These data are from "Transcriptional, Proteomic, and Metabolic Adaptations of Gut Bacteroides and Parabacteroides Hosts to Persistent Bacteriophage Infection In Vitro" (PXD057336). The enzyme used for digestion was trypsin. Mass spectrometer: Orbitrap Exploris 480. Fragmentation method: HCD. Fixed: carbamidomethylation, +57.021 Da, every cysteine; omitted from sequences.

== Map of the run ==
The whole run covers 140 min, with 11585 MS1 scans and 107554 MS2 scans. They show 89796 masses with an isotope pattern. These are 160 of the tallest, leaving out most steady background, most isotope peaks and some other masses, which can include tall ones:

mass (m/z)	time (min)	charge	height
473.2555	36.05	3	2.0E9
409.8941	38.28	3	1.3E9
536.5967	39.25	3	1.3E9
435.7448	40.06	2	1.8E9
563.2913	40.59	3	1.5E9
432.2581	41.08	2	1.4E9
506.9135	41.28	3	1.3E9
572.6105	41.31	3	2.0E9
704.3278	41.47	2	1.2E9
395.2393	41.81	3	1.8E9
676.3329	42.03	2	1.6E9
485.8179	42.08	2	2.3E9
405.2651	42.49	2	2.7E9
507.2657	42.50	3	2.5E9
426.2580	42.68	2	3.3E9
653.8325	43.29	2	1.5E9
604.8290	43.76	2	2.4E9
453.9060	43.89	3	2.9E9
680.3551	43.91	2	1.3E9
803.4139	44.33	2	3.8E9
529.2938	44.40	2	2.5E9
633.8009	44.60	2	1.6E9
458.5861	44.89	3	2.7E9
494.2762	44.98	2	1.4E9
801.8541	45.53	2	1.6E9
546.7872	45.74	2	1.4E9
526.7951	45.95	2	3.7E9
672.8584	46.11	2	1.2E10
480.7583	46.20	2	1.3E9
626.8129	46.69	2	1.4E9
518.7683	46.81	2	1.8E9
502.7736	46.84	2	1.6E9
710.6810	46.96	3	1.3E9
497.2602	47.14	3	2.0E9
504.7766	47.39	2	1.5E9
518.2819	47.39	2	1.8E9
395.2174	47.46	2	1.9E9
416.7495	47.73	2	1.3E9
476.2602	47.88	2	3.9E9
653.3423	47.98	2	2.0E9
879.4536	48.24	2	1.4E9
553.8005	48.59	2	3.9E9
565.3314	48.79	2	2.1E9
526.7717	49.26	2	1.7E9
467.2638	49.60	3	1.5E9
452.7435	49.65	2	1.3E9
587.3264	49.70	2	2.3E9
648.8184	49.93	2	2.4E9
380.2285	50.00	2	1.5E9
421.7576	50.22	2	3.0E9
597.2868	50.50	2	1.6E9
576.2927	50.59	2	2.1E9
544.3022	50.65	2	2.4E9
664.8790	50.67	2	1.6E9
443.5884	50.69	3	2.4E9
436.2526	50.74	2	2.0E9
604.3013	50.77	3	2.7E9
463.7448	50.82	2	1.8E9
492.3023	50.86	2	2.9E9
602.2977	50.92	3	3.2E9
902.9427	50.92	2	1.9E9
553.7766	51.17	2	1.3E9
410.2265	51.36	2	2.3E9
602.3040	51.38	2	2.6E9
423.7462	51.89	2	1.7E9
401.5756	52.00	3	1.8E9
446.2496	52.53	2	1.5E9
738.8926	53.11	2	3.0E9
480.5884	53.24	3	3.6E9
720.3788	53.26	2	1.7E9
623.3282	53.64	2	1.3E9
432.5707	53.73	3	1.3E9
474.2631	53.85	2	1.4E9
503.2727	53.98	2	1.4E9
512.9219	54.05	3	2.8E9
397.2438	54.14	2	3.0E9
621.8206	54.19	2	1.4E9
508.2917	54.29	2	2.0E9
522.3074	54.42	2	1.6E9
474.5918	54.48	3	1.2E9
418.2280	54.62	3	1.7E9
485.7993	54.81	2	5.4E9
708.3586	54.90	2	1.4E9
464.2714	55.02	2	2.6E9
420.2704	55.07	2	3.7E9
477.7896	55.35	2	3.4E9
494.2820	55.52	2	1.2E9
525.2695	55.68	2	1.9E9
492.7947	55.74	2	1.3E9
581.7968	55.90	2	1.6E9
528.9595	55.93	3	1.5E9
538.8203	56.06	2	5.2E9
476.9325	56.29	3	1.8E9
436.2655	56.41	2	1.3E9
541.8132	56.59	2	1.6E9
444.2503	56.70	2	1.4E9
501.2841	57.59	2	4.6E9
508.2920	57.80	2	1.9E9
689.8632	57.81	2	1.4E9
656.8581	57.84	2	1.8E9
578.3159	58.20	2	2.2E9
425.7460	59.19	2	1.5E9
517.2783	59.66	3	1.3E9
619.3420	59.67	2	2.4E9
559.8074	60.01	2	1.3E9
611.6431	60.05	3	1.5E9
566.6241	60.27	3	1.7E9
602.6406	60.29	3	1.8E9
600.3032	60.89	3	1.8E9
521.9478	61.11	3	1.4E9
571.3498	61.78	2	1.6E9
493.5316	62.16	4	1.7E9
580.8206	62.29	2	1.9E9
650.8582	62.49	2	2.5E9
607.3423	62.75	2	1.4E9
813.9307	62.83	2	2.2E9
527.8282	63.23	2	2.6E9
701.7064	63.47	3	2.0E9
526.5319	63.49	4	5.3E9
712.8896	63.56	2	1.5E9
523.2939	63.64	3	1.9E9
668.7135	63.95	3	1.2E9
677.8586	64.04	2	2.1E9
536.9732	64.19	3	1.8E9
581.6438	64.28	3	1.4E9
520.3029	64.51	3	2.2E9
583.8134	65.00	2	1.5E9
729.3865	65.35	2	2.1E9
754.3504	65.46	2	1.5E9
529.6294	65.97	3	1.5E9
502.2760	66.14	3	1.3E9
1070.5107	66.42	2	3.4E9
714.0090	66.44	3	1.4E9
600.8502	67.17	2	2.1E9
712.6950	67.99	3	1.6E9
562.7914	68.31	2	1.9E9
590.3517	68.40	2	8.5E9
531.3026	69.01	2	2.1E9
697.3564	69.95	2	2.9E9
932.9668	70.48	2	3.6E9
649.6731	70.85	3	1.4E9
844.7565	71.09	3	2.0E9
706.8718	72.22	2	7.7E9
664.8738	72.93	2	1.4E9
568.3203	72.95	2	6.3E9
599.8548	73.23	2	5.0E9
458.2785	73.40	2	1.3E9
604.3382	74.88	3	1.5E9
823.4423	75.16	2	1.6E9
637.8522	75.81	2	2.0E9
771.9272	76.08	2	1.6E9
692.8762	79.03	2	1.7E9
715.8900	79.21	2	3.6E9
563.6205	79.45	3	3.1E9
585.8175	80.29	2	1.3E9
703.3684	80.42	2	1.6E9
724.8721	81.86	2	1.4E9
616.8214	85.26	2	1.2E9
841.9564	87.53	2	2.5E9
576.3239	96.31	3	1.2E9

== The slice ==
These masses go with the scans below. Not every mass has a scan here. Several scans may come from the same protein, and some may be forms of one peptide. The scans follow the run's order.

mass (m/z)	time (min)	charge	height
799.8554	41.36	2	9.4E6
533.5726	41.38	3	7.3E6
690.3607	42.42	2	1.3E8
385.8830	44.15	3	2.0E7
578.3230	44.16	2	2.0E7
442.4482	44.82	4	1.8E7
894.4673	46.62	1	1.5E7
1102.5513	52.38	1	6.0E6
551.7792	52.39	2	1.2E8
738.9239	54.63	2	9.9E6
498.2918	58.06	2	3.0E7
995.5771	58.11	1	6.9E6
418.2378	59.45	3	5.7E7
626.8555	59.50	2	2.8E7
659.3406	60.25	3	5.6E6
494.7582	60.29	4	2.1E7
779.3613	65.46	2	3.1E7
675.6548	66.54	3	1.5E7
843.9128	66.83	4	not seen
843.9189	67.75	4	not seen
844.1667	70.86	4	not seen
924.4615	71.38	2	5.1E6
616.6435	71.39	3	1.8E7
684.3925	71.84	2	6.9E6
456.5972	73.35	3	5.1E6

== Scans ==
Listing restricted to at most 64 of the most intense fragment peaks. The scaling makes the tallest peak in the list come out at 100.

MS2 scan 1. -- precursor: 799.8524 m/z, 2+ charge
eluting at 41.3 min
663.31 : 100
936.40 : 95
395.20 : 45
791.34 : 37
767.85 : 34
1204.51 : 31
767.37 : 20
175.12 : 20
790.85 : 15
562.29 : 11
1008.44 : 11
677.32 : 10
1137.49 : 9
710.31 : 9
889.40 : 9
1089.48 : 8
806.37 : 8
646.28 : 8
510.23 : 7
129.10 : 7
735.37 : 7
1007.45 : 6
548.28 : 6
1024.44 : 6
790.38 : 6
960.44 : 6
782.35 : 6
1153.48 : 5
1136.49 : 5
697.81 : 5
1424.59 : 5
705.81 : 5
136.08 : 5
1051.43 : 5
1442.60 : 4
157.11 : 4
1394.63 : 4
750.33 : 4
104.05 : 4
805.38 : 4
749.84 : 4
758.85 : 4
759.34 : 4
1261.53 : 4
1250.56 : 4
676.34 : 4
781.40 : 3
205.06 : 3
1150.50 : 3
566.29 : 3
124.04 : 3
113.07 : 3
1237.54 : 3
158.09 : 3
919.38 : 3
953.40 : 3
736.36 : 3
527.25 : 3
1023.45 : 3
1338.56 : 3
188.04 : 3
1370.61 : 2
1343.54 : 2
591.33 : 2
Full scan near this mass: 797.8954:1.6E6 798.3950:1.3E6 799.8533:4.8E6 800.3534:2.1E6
ID: RVYEDPEAEDGYR, probability 90%
Protein: DUF488 family protein (DWX27_17025, A0A3E4IQE8, Bacteroides intestinalis)
Annotation:
136.08 imm Y
157.11 y1-H2O
158.09 y1-NH3
175.12 y1
395.20 y3
510.23 y4
548.28 b4
646.28 b5-NH3
663.31 b5
710.31 y6
790.85 precursor-H2O^2
791.34 precursor-NH3^2
889.40 b7
919.38 y8-NH3
936.40 y8
960.44 b8
1051.43 y9
1089.48 b9
1204.51 b10
1261.53 b11
1343.54 y11
1424.59 b12
1442.60 y12

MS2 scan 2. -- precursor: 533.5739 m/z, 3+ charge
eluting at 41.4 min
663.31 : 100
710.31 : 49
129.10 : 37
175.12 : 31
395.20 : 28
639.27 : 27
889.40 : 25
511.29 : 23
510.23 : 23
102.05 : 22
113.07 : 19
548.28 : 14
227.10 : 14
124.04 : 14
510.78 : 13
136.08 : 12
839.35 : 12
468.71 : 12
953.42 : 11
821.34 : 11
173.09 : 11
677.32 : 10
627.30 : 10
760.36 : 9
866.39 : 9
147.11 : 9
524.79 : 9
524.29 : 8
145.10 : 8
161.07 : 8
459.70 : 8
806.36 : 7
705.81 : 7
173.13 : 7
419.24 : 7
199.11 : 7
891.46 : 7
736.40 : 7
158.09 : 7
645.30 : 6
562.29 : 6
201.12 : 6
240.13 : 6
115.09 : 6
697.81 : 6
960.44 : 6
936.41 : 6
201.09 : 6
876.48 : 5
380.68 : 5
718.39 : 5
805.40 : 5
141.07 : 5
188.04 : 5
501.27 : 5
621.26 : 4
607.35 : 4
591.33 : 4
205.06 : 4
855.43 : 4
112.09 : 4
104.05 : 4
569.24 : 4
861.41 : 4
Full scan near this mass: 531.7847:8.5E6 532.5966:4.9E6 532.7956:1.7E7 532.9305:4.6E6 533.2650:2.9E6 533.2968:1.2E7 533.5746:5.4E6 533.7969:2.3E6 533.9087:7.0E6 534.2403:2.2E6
The same neutral mass as scan 1, at another charge and at about the same time. Recurring here: that scan's b5, b7, b8, y1, y3, y4, y6 and y8.
ID: RVYEDPEAEDGYR, probability 99%
Protein: DUF488 family protein (DWX27_17025, A0A3E4IQE8, Bacteroides intestinalis)
Annotation:
102.05 imm E
112.09 imm R-NH3
136.08 imm Y
158.09 y1-NH3
173.09 int(EA-CO)
175.12 y1
199.11 int(PE-CO)
201.09 int(EA)
227.10 int(PE)
380.68 b6^2
395.20 y3
419.24 b3
459.70 y8-H2O^2
468.71 y8^2
510.23 y4
548.28 b4
621.26 y5-H2O
639.27 y5
645.30 b5-H2O
663.31 b5
710.31 y6
760.36 b6
821.34 y7-H2O
839.35 y7
861.41 a7
889.40 b7
936.41 y8
960.44 b8

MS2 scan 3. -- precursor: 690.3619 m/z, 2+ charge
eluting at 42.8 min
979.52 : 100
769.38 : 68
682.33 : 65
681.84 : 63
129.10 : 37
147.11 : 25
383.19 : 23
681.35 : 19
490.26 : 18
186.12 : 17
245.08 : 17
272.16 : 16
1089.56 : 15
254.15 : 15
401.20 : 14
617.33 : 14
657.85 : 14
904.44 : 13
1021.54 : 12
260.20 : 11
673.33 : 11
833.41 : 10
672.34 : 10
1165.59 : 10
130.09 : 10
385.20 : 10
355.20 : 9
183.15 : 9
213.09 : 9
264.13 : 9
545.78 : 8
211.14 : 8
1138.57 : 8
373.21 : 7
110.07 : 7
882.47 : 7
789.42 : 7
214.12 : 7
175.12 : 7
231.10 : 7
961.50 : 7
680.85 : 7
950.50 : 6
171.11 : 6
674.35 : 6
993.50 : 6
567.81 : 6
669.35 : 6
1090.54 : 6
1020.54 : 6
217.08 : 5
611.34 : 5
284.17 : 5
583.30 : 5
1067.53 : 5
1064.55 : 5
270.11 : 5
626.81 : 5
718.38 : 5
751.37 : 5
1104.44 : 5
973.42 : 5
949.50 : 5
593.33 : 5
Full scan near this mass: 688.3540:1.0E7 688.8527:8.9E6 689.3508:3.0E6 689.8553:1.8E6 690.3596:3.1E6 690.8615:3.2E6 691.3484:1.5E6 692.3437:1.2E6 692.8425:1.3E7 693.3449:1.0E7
ID: LGTEPLPSETAHK, probability 99%
Protein: SusD/RagB family nutrient-binding outer membrane lipoprotein (EAJ06_12535, A0A4Q5HCT8, Bacteroides intestinalis)
Annotation:
110.07 imm H
129.10 y1-H2O
130.09 y1-NH3
147.11 y1
171.11 b2
183.15 int(PL-CO)
211.14 int(PL)
213.09 int(TE-H2O)
217.08 int(SE)
231.10 int(TE)
254.15 b3-H2O
272.16 b3
284.17 y2
373.21 a4
383.19 b4-H2O
385.20 y7^2
401.20 b4
490.26 y9^2
545.78 y10-H2O^2
593.33 b6-H2O
611.34 b6
681.35 precursor-H2O^2
681.84 precursor-NH3^2
751.37 y7-H2O
769.38 y7
882.47 y8
961.50 y9-H2O
979.52 y9
1090.54 y10-H2O

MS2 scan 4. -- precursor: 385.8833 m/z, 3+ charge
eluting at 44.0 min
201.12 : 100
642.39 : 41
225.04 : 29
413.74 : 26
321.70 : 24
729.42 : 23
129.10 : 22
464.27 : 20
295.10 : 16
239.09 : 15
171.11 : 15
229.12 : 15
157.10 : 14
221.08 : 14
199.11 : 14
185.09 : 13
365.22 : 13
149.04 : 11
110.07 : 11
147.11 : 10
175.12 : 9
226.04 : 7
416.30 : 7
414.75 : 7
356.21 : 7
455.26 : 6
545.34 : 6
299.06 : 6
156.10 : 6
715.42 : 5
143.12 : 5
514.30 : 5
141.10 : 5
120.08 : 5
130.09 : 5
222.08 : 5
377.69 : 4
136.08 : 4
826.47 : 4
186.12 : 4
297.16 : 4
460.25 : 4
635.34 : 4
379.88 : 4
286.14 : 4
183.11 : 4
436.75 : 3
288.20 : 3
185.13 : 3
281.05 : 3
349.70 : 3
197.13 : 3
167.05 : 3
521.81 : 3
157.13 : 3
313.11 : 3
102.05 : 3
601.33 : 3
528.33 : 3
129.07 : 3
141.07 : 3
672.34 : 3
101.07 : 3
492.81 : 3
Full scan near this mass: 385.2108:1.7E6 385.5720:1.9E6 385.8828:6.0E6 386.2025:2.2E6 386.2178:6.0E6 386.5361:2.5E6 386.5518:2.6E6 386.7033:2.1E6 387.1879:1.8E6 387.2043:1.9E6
ID: DITPSPELRK, probability 99%
Protein: DUF488 family protein (DWX27_17025, A0A3E4IQE8, Bacteroides intestinalis)
Annotation:
102.05 imm E
129.10 y1-H2O
130.09 y1-NH3
147.11 y1
157.10 int(PS-CO)
171.11 int(TP-CO)
185.09 int(PS)
199.11 int(TP)
201.12 a2
229.12 b2
286.14 int(TPS)
321.70 y5^2
356.21 y6-H2O^2
365.22 y6^2
379.88 precursor-H2O^3
413.74 y7^2
416.30 y3
455.26 y8-H2O^2
464.27 y8^2
545.34 y4
642.39 y5
729.42 y6
826.47 y7

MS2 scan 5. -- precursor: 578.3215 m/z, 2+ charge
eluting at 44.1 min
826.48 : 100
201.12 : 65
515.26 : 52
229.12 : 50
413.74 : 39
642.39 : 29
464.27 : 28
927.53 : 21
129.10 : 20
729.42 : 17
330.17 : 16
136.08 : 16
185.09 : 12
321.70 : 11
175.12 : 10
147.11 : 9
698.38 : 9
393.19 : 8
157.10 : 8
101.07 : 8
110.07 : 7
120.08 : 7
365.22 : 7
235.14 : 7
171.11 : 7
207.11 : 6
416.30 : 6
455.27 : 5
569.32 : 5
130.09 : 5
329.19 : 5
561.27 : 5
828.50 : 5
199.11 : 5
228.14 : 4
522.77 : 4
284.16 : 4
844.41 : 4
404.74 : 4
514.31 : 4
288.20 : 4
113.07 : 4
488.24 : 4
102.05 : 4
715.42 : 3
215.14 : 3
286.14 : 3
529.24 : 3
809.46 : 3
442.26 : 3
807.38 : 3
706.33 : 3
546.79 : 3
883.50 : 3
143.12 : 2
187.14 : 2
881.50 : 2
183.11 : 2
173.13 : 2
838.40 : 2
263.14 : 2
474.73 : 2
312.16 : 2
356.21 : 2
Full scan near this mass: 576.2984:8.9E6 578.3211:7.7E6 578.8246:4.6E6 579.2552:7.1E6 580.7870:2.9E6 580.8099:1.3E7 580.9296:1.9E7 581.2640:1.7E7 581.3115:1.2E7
Same neutral mass as scan 4, in a different charge state and at about the same time. The peaks in common include scan 4's y3, y5, y5^2, y6, y6^2, y7, y7^2 and y8^2.
ID: DITPSPELRK, probability 99%
Protein: DUF488 family protein (DWX27_17025, A0A3E4IQE8, Bacteroides intestinalis)
Annotation:
102.05 imm E
129.10 y1-H2O
130.09 y1-NH3
147.11 y1
157.10 int(PS-CO)
171.11 int(TP-CO)
185.09 int(PS)
187.14 int(IT-CO)
199.11 int(TP)
201.12 a2
215.14 int(IT)
229.12 b2
286.14 int(TPS)
312.16 b3-H2O
321.70 y5^2
330.17 b3
356.21 y6-H2O^2
365.22 y6^2
404.74 y7-H2O^2
413.74 y7^2
416.30 y3
464.27 y8^2
569.32 precursor-H2O^2
642.39 y5
729.42 y6
826.48 y7
927.53 y8

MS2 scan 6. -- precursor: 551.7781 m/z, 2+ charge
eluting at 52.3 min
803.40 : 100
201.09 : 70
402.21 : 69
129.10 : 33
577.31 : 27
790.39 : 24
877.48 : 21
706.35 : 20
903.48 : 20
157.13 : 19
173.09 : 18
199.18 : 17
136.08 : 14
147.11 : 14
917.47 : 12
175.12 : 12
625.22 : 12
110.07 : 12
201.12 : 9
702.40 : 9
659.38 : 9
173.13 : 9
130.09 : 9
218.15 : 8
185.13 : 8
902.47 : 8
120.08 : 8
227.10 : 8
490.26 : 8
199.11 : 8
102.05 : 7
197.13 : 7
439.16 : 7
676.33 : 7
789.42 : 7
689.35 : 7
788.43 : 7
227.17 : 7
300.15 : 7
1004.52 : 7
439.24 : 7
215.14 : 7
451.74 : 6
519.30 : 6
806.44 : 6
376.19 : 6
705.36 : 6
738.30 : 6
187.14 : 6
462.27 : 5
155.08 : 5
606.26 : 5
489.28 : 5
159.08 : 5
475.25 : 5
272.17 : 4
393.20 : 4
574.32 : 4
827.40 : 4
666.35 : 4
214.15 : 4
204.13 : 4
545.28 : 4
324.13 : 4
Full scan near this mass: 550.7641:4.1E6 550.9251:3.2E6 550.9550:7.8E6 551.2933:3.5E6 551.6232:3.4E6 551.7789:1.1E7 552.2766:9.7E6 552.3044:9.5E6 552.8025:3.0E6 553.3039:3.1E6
ID: AEVPEGTFPR, probability 99%
Protein: SusD/RagB family nutrient-binding outer membrane lipoprotein (EAJ06_12535, A0A4Q5HCT8, Bacteroides intestinalis)
Annotation:
102.05 imm E
120.08 imm F
159.08 int(GT)
173.09 a2
175.12 y1
197.13 int(VP)
199.11 int(PE-CO)
201.09 b2
227.10 int(PE)
272.17 y2
300.15 b3
393.20 y7-H2O^2
402.21 y7^2
451.74 y8^2
577.31 y5
706.35 y6
803.40 y7
902.47 y8
Probable second peptide in the scan: VTITDVAAEGK, 2+, precursor 552.30. Ions: y1 147.11, b2 201.12, y2 204.13, y5 475.25, y6 574.32, y7 689.35, y8 790.39, y9 903.48, y10 1004.52

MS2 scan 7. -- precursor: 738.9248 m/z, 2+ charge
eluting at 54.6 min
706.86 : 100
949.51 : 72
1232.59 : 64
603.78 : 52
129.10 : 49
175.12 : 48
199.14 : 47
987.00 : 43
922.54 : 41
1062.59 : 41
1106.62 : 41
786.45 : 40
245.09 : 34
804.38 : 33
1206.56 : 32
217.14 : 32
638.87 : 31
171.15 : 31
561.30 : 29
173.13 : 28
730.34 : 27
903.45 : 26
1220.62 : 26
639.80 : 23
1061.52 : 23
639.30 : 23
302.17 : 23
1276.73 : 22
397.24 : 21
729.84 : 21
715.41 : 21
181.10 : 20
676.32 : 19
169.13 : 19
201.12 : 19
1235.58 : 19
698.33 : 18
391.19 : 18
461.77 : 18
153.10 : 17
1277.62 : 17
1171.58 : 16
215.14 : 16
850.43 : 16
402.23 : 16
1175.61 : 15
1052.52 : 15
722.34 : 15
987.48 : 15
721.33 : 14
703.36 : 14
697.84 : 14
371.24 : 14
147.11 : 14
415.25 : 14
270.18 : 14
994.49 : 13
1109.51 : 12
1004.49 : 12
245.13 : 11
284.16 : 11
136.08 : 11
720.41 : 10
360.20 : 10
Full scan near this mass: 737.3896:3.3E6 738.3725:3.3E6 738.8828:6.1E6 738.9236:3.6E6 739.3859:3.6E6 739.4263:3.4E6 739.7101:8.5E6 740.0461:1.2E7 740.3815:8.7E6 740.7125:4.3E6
ID: TVTLLYASKEPVR, probability 99%
Protein: DUF488 family protein (DWX27_17025, A0A3E4IQE8, Bacteroides intestinalis)
Annotation:
136.08 imm Y
173.13 a2
175.12 y1
201.12 b2
284.16 b3-H2O
302.17 b3
371.24 y3
397.24 b4-H2O
415.25 b4
638.87 y11^2
715.41 y6
786.45 y7
949.51 y8
1062.59 y9
1106.62 b10
1276.73 y11
Probable second peptide in the scan: VVAPDGSFAETPASK, 2+, precursor 738.37. Ions: y1 147.11, b2 199.14, b3 270.18, y4 402.23, y7 703.36, y8 850.43, y10 994.49, y11 1109.51, y12 1206.56

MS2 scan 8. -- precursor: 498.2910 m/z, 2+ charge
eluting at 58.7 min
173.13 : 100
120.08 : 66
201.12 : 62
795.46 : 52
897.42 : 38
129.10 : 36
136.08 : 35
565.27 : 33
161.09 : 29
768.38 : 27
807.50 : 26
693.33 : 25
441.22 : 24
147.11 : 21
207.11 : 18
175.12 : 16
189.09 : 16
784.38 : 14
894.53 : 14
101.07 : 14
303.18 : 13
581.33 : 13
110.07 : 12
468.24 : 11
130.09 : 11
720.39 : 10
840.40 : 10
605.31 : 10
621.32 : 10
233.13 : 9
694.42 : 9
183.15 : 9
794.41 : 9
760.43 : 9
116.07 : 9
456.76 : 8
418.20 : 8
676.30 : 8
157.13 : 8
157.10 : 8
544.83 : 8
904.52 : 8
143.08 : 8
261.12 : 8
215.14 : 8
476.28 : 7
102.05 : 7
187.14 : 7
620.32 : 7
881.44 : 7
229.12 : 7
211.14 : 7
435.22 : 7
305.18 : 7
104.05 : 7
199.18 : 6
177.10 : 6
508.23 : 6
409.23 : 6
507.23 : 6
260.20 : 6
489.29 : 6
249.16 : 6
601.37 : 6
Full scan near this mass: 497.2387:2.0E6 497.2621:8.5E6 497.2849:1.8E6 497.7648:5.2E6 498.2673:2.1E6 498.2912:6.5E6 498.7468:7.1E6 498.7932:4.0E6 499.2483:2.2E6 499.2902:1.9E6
Compared with scan 7, the neutral mass is about 481.27 Da lighter. Recurring here: that scan's b2. Shifted by that mass: that scan's y7 to 305.18 (y3 here), y8 to 468.24 (y4 here), y9 to 581.33 (y5 here), y11 to 795.46 (y7 here).
ID: TVTLLYASK, probability 99%
Protein: DUF488 family protein (DWX27_17025, A0A3E4IQE8, Bacteroides intestinalis)
Annotation:
129.10 y1-H2O
130.09 y1-NH3
136.08 imm Y
147.11 y1
173.13 a2
201.12 b2
305.18 y3
435.22 int(LYAS)
468.24 y4
489.29 precursor-H2O^2
581.33 y5
795.46 y7
894.53 y8

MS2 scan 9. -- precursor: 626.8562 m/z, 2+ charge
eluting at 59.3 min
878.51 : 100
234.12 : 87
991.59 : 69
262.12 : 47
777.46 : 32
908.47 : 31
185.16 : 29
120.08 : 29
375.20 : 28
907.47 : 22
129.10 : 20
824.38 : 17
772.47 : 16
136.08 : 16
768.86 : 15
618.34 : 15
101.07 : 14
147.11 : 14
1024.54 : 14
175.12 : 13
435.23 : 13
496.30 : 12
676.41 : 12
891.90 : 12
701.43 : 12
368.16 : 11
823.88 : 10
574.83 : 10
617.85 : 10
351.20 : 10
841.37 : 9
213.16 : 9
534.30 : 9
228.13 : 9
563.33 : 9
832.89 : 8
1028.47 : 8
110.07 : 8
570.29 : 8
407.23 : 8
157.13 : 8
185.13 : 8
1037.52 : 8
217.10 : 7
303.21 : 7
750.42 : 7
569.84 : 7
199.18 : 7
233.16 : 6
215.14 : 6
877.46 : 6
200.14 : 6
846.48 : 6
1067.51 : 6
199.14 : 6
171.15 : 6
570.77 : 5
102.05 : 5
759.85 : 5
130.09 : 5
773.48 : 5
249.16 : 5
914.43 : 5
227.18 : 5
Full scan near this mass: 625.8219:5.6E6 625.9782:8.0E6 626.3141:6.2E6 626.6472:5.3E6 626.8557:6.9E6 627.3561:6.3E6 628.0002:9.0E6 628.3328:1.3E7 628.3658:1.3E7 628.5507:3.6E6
ID: NFLTTIRPYK, probability 99%
Protein: DUF488 family protein (DWX27_17025, A0A3E4IQE8, Bacteroides intestinalis)
Annotation:
120.08 imm F
129.10 y1-H2O
130.09 y1-NH3
136.08 imm Y
147.11 y1
215.14 int(LT)
234.12 a2
262.12 b2
375.20 b3
407.23 y3
496.30 y8^2
563.33 y4
569.84 y9^2
617.85 precursor-H2O^2
618.34 precursor-NH3^2
676.41 y5
777.46 y6
846.48 b7
878.51 y7
991.59 y8

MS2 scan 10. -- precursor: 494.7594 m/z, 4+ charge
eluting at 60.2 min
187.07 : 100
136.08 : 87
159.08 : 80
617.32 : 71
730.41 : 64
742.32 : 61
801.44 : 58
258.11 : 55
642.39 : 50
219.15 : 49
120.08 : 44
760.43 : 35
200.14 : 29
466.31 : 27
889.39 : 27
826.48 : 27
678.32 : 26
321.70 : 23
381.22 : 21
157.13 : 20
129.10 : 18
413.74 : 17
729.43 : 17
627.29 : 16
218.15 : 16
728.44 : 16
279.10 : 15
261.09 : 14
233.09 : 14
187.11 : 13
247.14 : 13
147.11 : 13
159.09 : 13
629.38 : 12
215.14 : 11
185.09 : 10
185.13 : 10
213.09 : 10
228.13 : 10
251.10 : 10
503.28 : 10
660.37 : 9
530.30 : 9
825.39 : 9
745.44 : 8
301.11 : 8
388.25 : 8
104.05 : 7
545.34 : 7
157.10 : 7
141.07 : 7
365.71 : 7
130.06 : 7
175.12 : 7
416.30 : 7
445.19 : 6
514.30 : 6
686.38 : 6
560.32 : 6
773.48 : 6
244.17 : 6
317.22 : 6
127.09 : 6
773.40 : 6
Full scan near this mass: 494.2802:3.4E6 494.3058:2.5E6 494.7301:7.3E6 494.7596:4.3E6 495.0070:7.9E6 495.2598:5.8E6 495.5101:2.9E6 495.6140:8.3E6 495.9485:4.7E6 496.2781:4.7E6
Against scan 5, the neutral mass is about 820.38 Da heavier. The peaks in common include scan 5's y1, y3, y5, y5^2, y6, y7 and y7^2.
ID: YDVWEKDITPSPELRK, probability 90%
Protein: DUF488 family protein (DWX27_17025, A0A3E4IQE8, Bacteroides intestinalis)
Annotation:
129.10 y1-H2O
136.08 imm Y
147.11 y1
159.09 imm W
200.14 y3-NH3^2
251.10 a2
261.09 b2-H2O
279.10 b2
321.70 y5^2
413.74 y7^2
416.30 y3
545.34 y4
642.39 y5
729.43 y6
826.48 y7

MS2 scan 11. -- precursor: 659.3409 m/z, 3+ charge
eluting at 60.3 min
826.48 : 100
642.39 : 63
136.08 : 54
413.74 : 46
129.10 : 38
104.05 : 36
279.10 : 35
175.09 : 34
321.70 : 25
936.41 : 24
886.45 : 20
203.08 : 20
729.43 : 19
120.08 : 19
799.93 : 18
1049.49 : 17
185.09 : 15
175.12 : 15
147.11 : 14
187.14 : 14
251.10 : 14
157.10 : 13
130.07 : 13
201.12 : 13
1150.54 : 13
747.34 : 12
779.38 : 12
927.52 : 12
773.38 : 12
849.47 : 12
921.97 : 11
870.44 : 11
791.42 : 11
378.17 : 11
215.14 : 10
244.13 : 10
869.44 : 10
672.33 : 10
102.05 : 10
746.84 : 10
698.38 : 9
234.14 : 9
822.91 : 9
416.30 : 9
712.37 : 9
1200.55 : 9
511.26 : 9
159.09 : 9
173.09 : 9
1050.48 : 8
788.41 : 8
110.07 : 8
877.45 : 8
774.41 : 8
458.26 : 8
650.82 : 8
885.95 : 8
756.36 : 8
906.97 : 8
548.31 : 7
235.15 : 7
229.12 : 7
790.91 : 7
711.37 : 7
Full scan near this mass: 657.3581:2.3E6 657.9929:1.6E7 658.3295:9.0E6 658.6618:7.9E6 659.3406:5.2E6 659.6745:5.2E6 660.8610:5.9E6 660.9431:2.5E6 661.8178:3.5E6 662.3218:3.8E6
Same neutral mass as scan 10, in a different charge state and at about the same time. Recurring here: that scan's b2, y1, y3, y5, y5^2, y6, y7 and y7^2.
ID: YDVWEKDITPSPELRK, probability 99%
Protein: DUF488 family protein (DWX27_17025, A0A3E4IQE8, Bacteroides intestinalis)
Annotation:
102.05 imm E
129.10 y1-H2O
136.08 imm Y
147.11 y1
157.10 int(PS-CO)
159.09 imm W
185.09 int(PS)
187.14 int(IT-CO)
201.12 int(DI-CO)
215.14 int(IT)
229.12 int(DI)
244.13 int(KD)
251.10 a2
279.10 b2
321.70 y5^2
378.17 b3
413.74 y7^2
416.30 y3
642.39 y5
729.43 y6
791.42 y13-NH3^2
799.93 y13^2
826.48 y7
849.47 y14^2
906.97 y15^2
927.52 y8
936.41 b7
1049.49 b8
1150.54 b9

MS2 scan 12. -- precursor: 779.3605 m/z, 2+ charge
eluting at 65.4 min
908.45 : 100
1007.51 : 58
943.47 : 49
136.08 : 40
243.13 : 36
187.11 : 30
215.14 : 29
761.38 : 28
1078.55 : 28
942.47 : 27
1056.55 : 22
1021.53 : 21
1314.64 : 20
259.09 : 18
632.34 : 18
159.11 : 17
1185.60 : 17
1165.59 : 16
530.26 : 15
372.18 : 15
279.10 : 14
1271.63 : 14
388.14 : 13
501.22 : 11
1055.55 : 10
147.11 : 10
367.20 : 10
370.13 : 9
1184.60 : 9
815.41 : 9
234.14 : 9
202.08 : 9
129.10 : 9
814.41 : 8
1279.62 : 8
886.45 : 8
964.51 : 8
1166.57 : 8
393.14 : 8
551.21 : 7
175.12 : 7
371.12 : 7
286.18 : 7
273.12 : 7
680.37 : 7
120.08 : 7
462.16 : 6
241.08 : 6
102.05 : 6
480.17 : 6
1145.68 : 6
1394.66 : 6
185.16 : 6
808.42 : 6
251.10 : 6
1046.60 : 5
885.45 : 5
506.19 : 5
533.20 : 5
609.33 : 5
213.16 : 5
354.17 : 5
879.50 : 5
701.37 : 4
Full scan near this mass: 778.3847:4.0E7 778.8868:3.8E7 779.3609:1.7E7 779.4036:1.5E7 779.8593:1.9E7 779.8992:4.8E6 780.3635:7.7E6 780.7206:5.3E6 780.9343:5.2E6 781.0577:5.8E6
ID: YDNSAVFETNLER, probability 99%
Protein: SusD/RagB family nutrient-binding outer membrane lipoprotein (EAJ06_12535, A0A4Q5HCT8, Bacteroides intestinalis)
Annotation:
102.05 imm E
120.08 imm F
136.08 imm Y
175.12 y1
251.10 a2
273.12 int(NSA)
279.10 b2
393.14 b3
462.16 b4-H2O
480.17 b4
533.20 b5-H2O
551.21 b5
632.34 y5
761.38 y6
908.45 y7
1007.51 y8
1078.55 y9
1165.59 y10
1279.62 y11
1394.66 y12
Probable second peptide in the scan: IEEELGANAVYGYK, 2+, precursor 778.38. Ions: y1 147.11, b2 243.13, y3 367.20, b3 372.18, b4 501.22, y4 530.26, y7 814.41, y8 885.45, y9 942.47, y10 1055.55

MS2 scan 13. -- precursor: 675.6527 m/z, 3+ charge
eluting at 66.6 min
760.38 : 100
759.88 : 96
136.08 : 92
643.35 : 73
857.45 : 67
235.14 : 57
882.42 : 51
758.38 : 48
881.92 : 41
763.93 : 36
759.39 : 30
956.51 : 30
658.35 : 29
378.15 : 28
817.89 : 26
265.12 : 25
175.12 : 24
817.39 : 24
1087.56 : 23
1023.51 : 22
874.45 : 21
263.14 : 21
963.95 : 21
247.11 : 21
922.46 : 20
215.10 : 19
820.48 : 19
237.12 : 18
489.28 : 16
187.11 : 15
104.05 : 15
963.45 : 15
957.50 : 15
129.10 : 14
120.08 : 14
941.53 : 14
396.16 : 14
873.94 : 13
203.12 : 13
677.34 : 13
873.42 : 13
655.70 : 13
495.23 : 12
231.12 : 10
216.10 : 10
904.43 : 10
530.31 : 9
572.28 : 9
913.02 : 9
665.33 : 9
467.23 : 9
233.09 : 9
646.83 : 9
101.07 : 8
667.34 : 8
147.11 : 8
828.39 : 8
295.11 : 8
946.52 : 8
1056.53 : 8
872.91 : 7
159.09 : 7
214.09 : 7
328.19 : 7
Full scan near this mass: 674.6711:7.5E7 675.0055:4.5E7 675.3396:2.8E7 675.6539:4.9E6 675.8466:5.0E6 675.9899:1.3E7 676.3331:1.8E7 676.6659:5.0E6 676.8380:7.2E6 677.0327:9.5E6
ID: VYEDPEAEDGYRVLVDR, probability 90%
Protein: DUF488 family protein (DWX27_17025, A0A3E4IQE8, Bacteroides intestinalis)
Annotation:
136.08 imm Y
175.12 y1
235.14 a2
263.14 b2
328.19 int(LVD)
489.28 y8^2
646.83 y11^2
759.88 y13^2
760.38 y13^2 iso1
817.39 y14^2
817.89 y14^2 iso1
872.91 y15-H2O^2
873.42 y15-H2O^2 iso1
881.92 y15^2
882.42 y15^2 iso1
963.45 y16^2
963.95 y16^2 iso1

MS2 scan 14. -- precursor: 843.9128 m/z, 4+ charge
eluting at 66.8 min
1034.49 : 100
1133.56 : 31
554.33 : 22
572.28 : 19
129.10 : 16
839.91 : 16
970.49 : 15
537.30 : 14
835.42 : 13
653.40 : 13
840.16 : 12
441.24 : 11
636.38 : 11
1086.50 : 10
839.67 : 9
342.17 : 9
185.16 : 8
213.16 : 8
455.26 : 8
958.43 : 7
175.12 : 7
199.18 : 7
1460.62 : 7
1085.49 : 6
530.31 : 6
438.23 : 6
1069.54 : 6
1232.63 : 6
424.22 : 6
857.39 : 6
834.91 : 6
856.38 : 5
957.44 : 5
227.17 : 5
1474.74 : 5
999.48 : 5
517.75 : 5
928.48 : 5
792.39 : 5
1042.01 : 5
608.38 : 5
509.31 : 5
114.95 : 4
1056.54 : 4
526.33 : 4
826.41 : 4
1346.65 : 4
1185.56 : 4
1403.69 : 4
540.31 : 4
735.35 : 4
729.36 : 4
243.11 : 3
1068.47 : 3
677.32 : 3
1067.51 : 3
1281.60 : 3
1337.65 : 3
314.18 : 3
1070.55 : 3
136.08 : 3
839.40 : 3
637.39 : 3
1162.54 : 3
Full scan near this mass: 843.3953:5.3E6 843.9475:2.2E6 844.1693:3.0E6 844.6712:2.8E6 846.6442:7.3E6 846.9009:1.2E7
ID: RLPYPQDEYKDNGTNVQNALQDLKPANDR, probability 90%
Protein: SusD/RagB family nutrient-binding outer membrane lipoprotein (EAJ06_12535, A0A4Q5HCT8, Bacteroides intestinalis)
Annotation:
136.08 imm Y
175.12 y1
314.18 b5^2
342.17 y6-NH3^2
530.31 b4
572.28 y5
735.35 b19^3
839.40 b14^2
839.67 precursor-NH3^4
839.91 y15-NH3^2
928.48 y8
999.48 b8
1042.01 y19^2
1056.54 y9
1162.54 b9
Probable second peptide in the scan: IVAGNVVPLM[+15.9949]TSEGQR, 2+, precursor 843.94. Ions: b2 213.16, b5 455.26, b6 554.33, b7 653.40, y6 677.32, y9 1034.49, y10 1133.56, y11 1232.63, y13 1403.69, y14 1474.74

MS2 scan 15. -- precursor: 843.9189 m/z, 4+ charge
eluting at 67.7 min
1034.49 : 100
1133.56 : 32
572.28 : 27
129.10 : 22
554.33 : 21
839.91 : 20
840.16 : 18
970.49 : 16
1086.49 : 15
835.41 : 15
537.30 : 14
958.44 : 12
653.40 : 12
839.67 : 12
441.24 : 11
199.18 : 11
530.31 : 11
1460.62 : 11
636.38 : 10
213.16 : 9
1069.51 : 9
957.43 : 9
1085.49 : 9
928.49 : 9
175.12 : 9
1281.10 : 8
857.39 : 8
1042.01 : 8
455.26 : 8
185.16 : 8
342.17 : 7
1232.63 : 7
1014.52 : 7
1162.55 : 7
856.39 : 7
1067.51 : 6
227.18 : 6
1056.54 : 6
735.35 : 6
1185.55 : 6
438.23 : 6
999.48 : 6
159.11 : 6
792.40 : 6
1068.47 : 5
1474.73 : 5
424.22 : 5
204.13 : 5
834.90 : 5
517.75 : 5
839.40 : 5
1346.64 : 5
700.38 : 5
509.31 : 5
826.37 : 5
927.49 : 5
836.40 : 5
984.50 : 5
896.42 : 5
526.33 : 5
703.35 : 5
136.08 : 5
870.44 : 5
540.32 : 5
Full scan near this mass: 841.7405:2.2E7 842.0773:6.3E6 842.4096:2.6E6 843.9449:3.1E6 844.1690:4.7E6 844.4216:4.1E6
Same precursor as scan 14. The peaks in common include that scan's b9, b14^2, b19^3, y1, y5, y8, y9 and y19^2.
ID: RLPYPQDEYKDNGTNVQNALQDLKPANDR, probability 99%
Protein: SusD/RagB family nutrient-binding outer membrane lipoprotein (EAJ06_12535, A0A4Q5HCT8, Bacteroides intestinalis)
Annotation:
136.08 imm Y
175.12 y1
530.31 b4
572.28 y5
700.38 y6
703.35 b11^2
735.35 b19^3
839.40 b14^2
839.67 precursor-NH3^4
839.91 precursor-NH3^4 iso1
840.16 precursor-NH3^4 iso2
870.44 b7
896.42 b15^2
927.49 y17^2
928.49 y8
984.50 y18^2
999.48 b8
1042.01 y19^2
1056.54 y9
1162.55 b9

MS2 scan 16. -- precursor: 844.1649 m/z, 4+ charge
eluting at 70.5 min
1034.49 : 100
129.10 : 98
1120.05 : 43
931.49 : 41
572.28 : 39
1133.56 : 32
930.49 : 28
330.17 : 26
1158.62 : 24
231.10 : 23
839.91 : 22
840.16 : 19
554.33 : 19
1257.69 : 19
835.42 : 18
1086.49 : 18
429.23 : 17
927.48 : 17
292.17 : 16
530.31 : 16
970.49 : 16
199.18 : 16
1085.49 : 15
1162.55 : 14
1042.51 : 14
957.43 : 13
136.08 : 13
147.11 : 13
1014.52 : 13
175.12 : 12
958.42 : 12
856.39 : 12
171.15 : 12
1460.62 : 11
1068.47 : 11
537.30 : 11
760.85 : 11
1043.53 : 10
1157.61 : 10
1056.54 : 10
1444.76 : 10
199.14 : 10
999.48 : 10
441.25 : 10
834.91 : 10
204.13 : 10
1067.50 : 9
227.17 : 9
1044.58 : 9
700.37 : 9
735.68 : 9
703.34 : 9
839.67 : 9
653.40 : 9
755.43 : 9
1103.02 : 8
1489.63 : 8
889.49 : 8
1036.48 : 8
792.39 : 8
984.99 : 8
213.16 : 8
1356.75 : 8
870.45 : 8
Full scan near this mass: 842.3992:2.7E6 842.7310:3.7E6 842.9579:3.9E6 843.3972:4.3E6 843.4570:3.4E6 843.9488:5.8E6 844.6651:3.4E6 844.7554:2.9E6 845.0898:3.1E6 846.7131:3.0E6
Compared with scan 15, the neutral mass is about 0.98 Da heavier. Shared peaks include scan 15's b8, b9, b11^2, y1, y5, y6, y9 and y17^2. Moved by the same mass, divided by the ion's charge: scan 15's b19^3 to 735.68, y18^2 to 984.99, y19^2 to 1042.51.
ID: RLPYPQDEYKDN[+0.9840]GTNVQNALQDLKPANDR, probability 98%
Protein: SusD/RagB family nutrient-binding outer membrane lipoprotein (EAJ06_12535, A0A4Q5HCT8, Bacteroides intestinalis)
Annotation:
136.08 imm Y
175.12 y1
530.31 b4
572.28 y5
700.37 y6
703.34 b11^2
735.68 b19^3
760.85 b12^2
792.39 y21^3
839.67 precursor-H2O^4
839.91 precursor-NH3^4
840.16 precursor-NH3^4 iso1
870.45 b7
927.48 y17^2
984.99 y18^2
999.48 b8
1042.51 y19^2
1056.54 y9
1067.50 b18^2
1103.02 b19^2
1162.55 b9

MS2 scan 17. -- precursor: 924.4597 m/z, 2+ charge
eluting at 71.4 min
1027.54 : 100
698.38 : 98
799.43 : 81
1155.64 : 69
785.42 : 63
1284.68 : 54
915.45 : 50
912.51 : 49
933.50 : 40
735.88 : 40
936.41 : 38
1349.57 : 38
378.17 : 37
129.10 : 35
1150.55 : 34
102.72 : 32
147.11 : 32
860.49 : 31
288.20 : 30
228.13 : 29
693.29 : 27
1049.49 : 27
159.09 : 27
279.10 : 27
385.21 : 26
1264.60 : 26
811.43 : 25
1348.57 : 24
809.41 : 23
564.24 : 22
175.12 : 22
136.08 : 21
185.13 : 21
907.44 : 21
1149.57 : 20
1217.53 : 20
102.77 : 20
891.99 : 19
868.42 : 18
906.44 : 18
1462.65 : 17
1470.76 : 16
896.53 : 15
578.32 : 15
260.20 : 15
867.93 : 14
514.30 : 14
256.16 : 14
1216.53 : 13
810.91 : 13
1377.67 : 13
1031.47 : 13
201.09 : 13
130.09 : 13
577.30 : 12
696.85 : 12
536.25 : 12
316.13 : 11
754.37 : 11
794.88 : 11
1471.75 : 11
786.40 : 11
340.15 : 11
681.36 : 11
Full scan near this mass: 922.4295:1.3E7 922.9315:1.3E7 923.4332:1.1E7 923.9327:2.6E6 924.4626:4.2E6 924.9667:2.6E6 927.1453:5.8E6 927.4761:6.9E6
Compared with scan 11, this peptide measures about 128.10 Da lighter. Recurring here: that scan's b2, b3, b7, b8 and b9. Moved by the same mass, divided by the ion's charge: scan 11's y3 to 288.20 (y2 here), y5 to 514.30 (y4 here), y7 to 698.38 (y6 here), y8 to 799.43 (y7 here), y13^2 to 735.88 (y12^2 here).
ID: YDVWEKDITPSPELR, probability 99%
Protein: DUF488 family protein (DWX27_17025, A0A3E4IQE8, Bacteroides intestinalis)
Annotation:
136.08 imm Y
159.09 imm W
175.12 y1
279.10 b2
288.20 y2
316.13 int(WE)
378.17 b3
514.30 y4
536.25 a4
564.24 b4
578.32 y10^2
681.36 y6-NH3
693.29 b5
698.38 y6
735.88 y12^2
785.42 y13^2
799.43 y7
912.51 y8
915.45 precursor-H2O^2
936.41 b7
1027.54 y9
1049.49 b8
1150.55 b9
1155.64 y10
1284.68 y11
1470.76 y12

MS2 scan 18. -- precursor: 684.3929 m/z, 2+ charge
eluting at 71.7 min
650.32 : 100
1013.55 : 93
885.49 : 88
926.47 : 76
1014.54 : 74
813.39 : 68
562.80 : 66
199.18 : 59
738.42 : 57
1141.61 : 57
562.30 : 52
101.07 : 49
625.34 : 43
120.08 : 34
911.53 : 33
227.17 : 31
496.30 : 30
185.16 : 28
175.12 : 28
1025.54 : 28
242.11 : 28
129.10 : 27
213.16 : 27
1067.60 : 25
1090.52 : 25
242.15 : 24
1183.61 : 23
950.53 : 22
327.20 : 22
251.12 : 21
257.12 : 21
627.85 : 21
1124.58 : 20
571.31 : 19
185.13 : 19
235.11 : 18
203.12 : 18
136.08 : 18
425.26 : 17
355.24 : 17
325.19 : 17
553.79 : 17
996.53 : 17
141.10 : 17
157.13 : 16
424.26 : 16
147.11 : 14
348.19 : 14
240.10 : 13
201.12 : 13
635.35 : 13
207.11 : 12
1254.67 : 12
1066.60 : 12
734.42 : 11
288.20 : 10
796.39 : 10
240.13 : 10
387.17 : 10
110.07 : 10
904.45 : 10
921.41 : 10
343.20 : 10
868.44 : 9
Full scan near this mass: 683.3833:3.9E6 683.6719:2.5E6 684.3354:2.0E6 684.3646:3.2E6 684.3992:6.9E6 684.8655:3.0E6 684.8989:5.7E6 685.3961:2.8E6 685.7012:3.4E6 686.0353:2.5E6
ID: ILQQFLEAHLR, probability 99%
Protein: DUF488 family protein (DWX27_17025, A0A3E4IQE8, Bacteroides intestinalis)
Annotation:
101.07 imm Q
110.07 imm H
120.08 imm F
175.12 y1
199.18 a2
227.17 b2
257.12 int(QQ)
288.20 y2
425.26 y3
496.30 y4
562.30 y9-H2O^2
562.80 y9-NH3^2
571.31 y9^2
625.34 y5
627.85 y10^2
738.42 y6
885.49 y7
996.53 y8-NH3
1013.55 y8
1124.58 y9-NH3
1141.61 y9
Probable second peptide in the scan: LAGTVLYPGSSFR, 2+, precursor 684.37. Ions: b2 185.13, b3 242.15, b4 343.20, y6 650.32, y7 813.39, y8 926.47, y9 1025.54, y11 1183.61

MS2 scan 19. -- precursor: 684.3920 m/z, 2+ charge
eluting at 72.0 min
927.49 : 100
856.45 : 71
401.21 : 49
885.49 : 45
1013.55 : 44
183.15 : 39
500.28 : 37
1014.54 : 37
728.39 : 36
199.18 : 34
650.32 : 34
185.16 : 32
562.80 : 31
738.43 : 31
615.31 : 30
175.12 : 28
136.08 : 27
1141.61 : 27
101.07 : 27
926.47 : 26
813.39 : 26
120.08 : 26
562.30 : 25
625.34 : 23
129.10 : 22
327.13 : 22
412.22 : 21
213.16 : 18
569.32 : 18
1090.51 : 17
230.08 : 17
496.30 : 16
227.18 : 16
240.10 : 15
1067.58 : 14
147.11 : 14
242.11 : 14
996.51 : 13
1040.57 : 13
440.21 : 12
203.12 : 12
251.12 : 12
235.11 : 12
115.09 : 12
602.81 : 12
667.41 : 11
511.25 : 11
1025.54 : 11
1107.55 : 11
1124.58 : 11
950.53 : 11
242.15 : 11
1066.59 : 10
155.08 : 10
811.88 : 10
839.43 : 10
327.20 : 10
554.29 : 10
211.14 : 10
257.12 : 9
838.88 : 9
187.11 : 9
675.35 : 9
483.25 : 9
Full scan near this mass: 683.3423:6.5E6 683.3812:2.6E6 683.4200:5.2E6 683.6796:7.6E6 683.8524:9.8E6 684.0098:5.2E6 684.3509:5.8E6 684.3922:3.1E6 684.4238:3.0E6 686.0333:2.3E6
The same precursor as scan 18 and at about the same time. The peaks in common include that scan's b2, y1, y4, y5, y6, y7, y8 and y9.
ID: ILQQFLEAHLR, probability 99%
Protein: DUF488 family protein (DWX27_17025, A0A3E4IQE8, Bacteroides intestinalis)
Annotation:
101.07 imm Q
120.08 imm F
175.12 y1
199.18 a2
227.18 b2
496.30 y4
562.30 y9-H2O^2
562.80 y9-NH3^2
625.34 y5
738.43 y6
885.49 y7
1013.55 y8
1124.58 y9-NH3
1141.61 y9
Probable second peptide in the scan: DGGPIAQLDVPER, 2+, precursor 683.85. Ions: b3 230.08, b4 327.13, y3 401.21, b5 440.21, y4 500.28, b6 511.25, y5 615.31, y6 728.39, y7 856.45, y8 927.49, y9 1040.57

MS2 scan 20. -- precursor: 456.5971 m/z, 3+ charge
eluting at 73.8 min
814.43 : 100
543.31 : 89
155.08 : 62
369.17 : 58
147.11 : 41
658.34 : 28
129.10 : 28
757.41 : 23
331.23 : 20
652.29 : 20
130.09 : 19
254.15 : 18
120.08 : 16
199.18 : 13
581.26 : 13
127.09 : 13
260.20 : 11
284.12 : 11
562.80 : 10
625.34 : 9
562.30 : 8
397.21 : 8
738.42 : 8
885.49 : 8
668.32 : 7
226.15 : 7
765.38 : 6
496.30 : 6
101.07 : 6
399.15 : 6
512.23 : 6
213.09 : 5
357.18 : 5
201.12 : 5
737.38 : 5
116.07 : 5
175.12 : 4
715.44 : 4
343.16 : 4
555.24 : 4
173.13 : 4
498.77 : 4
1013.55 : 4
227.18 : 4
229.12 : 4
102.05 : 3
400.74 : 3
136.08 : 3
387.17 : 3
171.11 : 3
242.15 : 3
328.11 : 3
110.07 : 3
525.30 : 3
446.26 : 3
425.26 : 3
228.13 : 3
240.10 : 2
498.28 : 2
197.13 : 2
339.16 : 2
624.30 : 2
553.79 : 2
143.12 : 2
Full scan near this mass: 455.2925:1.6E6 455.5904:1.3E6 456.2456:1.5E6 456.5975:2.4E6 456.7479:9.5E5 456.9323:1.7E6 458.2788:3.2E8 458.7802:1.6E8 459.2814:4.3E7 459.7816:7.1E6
Same neutral mass as scan 19, in a different charge state, but 2 min later. The peaks in common include that scan's b2, y1, y4, y5, y6, y7 and y8.
ID: ILQQFLEAHLR, probability 90%
Protein: DUF488 family protein (DWX27_17025, A0A3E4IQE8, Bacteroides intestinalis)
Annotation:
101.07 imm Q
102.05 imm E
110.07 imm H
120.08 imm F
175.12 y1
199.18 a2
227.18 b2
425.26 y3
496.30 y4
498.77 y8-NH3^2
562.30 y9-H2O^2
562.80 y9-NH3^2
625.34 y5
738.42 y6
885.49 y7
1013.55 y8

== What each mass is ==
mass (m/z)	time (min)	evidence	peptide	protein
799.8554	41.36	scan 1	RVYEDPEAEDGYR	DUF488 family protein (A0A3E4IQE8)
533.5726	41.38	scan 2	RVYEDPEAEDGYR	DUF488 family protein (A0A3E4IQE8)
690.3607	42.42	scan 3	LGTEPLPSETAHK	SusD/RagB family nutrient-binding outer membrane lipoprotein (A0A4Q5HCT8)
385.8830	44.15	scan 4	DITPSPELRK	DUF488 family protein (A0A3E4IQE8)
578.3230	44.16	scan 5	DITPSPELRK	DUF488 family protein (A0A3E4IQE8)
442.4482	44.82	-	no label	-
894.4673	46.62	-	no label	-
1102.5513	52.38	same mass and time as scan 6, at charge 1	AEVPEGTFPR	SusD/RagB family nutrient-binding outer membrane lipoprotein (A0A4Q5HCT8)
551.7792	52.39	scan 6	AEVPEGTFPR	SusD/RagB family nutrient-binding outer membrane lipoprotein (A0A4Q5HCT8)
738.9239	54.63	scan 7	TVTLLYASKEPVR	DUF488 family protein (A0A3E4IQE8)
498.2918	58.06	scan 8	TVTLLYASK	DUF488 family protein (A0A3E4IQE8)
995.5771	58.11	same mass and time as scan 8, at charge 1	TVTLLYASK	DUF488 family protein (A0A3E4IQE8)
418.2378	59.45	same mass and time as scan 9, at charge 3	NFLTTIRPYK	DUF488 family protein (A0A3E4IQE8)
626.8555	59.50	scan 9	NFLTTIRPYK	DUF488 family protein (A0A3E4IQE8)
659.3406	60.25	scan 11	YDVWEKDITPSPELRK	DUF488 family protein (A0A3E4IQE8)
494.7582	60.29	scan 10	YDVWEKDITPSPELRK	DUF488 family protein (A0A3E4IQE8)
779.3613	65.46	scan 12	YDNSAVFETNLER	SusD/RagB family nutrient-binding outer membrane lipoprotein (A0A4Q5HCT8)
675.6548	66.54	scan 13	VYEDPEAEDGYRVLVDR	DUF488 family protein (A0A3E4IQE8)
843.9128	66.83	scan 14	RLPYPQDEYKDNGTNVQNALQDLKPANDR	SusD/RagB family nutrient-binding outer membrane lipoprotein (A0A4Q5HCT8)
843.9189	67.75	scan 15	RLPYPQDEYKDNGTNVQNALQDLKPANDR	SusD/RagB family nutrient-binding outer membrane lipoprotein (A0A4Q5HCT8)
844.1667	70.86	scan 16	RLPYPQDEYKDN[+0.9840]GTNVQNALQDLKPANDR	SusD/RagB family nutrient-binding outer membrane lipoprotein (A0A4Q5HCT8)
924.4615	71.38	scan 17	YDVWEKDITPSPELR	DUF488 family protein (A0A3E4IQE8)
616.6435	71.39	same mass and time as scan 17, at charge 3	YDVWEKDITPSPELR	DUF488 family protein (A0A3E4IQE8)
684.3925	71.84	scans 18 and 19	ILQQFLEAHLR	DUF488 family protein (A0A3E4IQE8)
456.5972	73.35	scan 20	ILQQFLEAHLR	DUF488 family protein (A0A3E4IQE8)

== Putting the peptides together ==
- Scans 1, 2, 4, 5, 7, 8, 9, 10, 11, 13, 17, 18, 19 and 20: 9 peptides of DUF488 family protein (DWX27_17025, A0A3E4IQE8, Bacteroides intestinalis). These scans cover residues 8-25, 38-53, 82-104 and 109-119 of its 119 residues.
- Scans 3, 6, 12, 14, 15 and 16: 4 peptides of SusD/RagB family nutrient-binding outer membrane lipoprotein (EAJ06_12535, A0A4Q5HCT8, Bacteroides intestinalis). These scans cover residues 320-332, 424-436 and 474-512 of its 525 residues.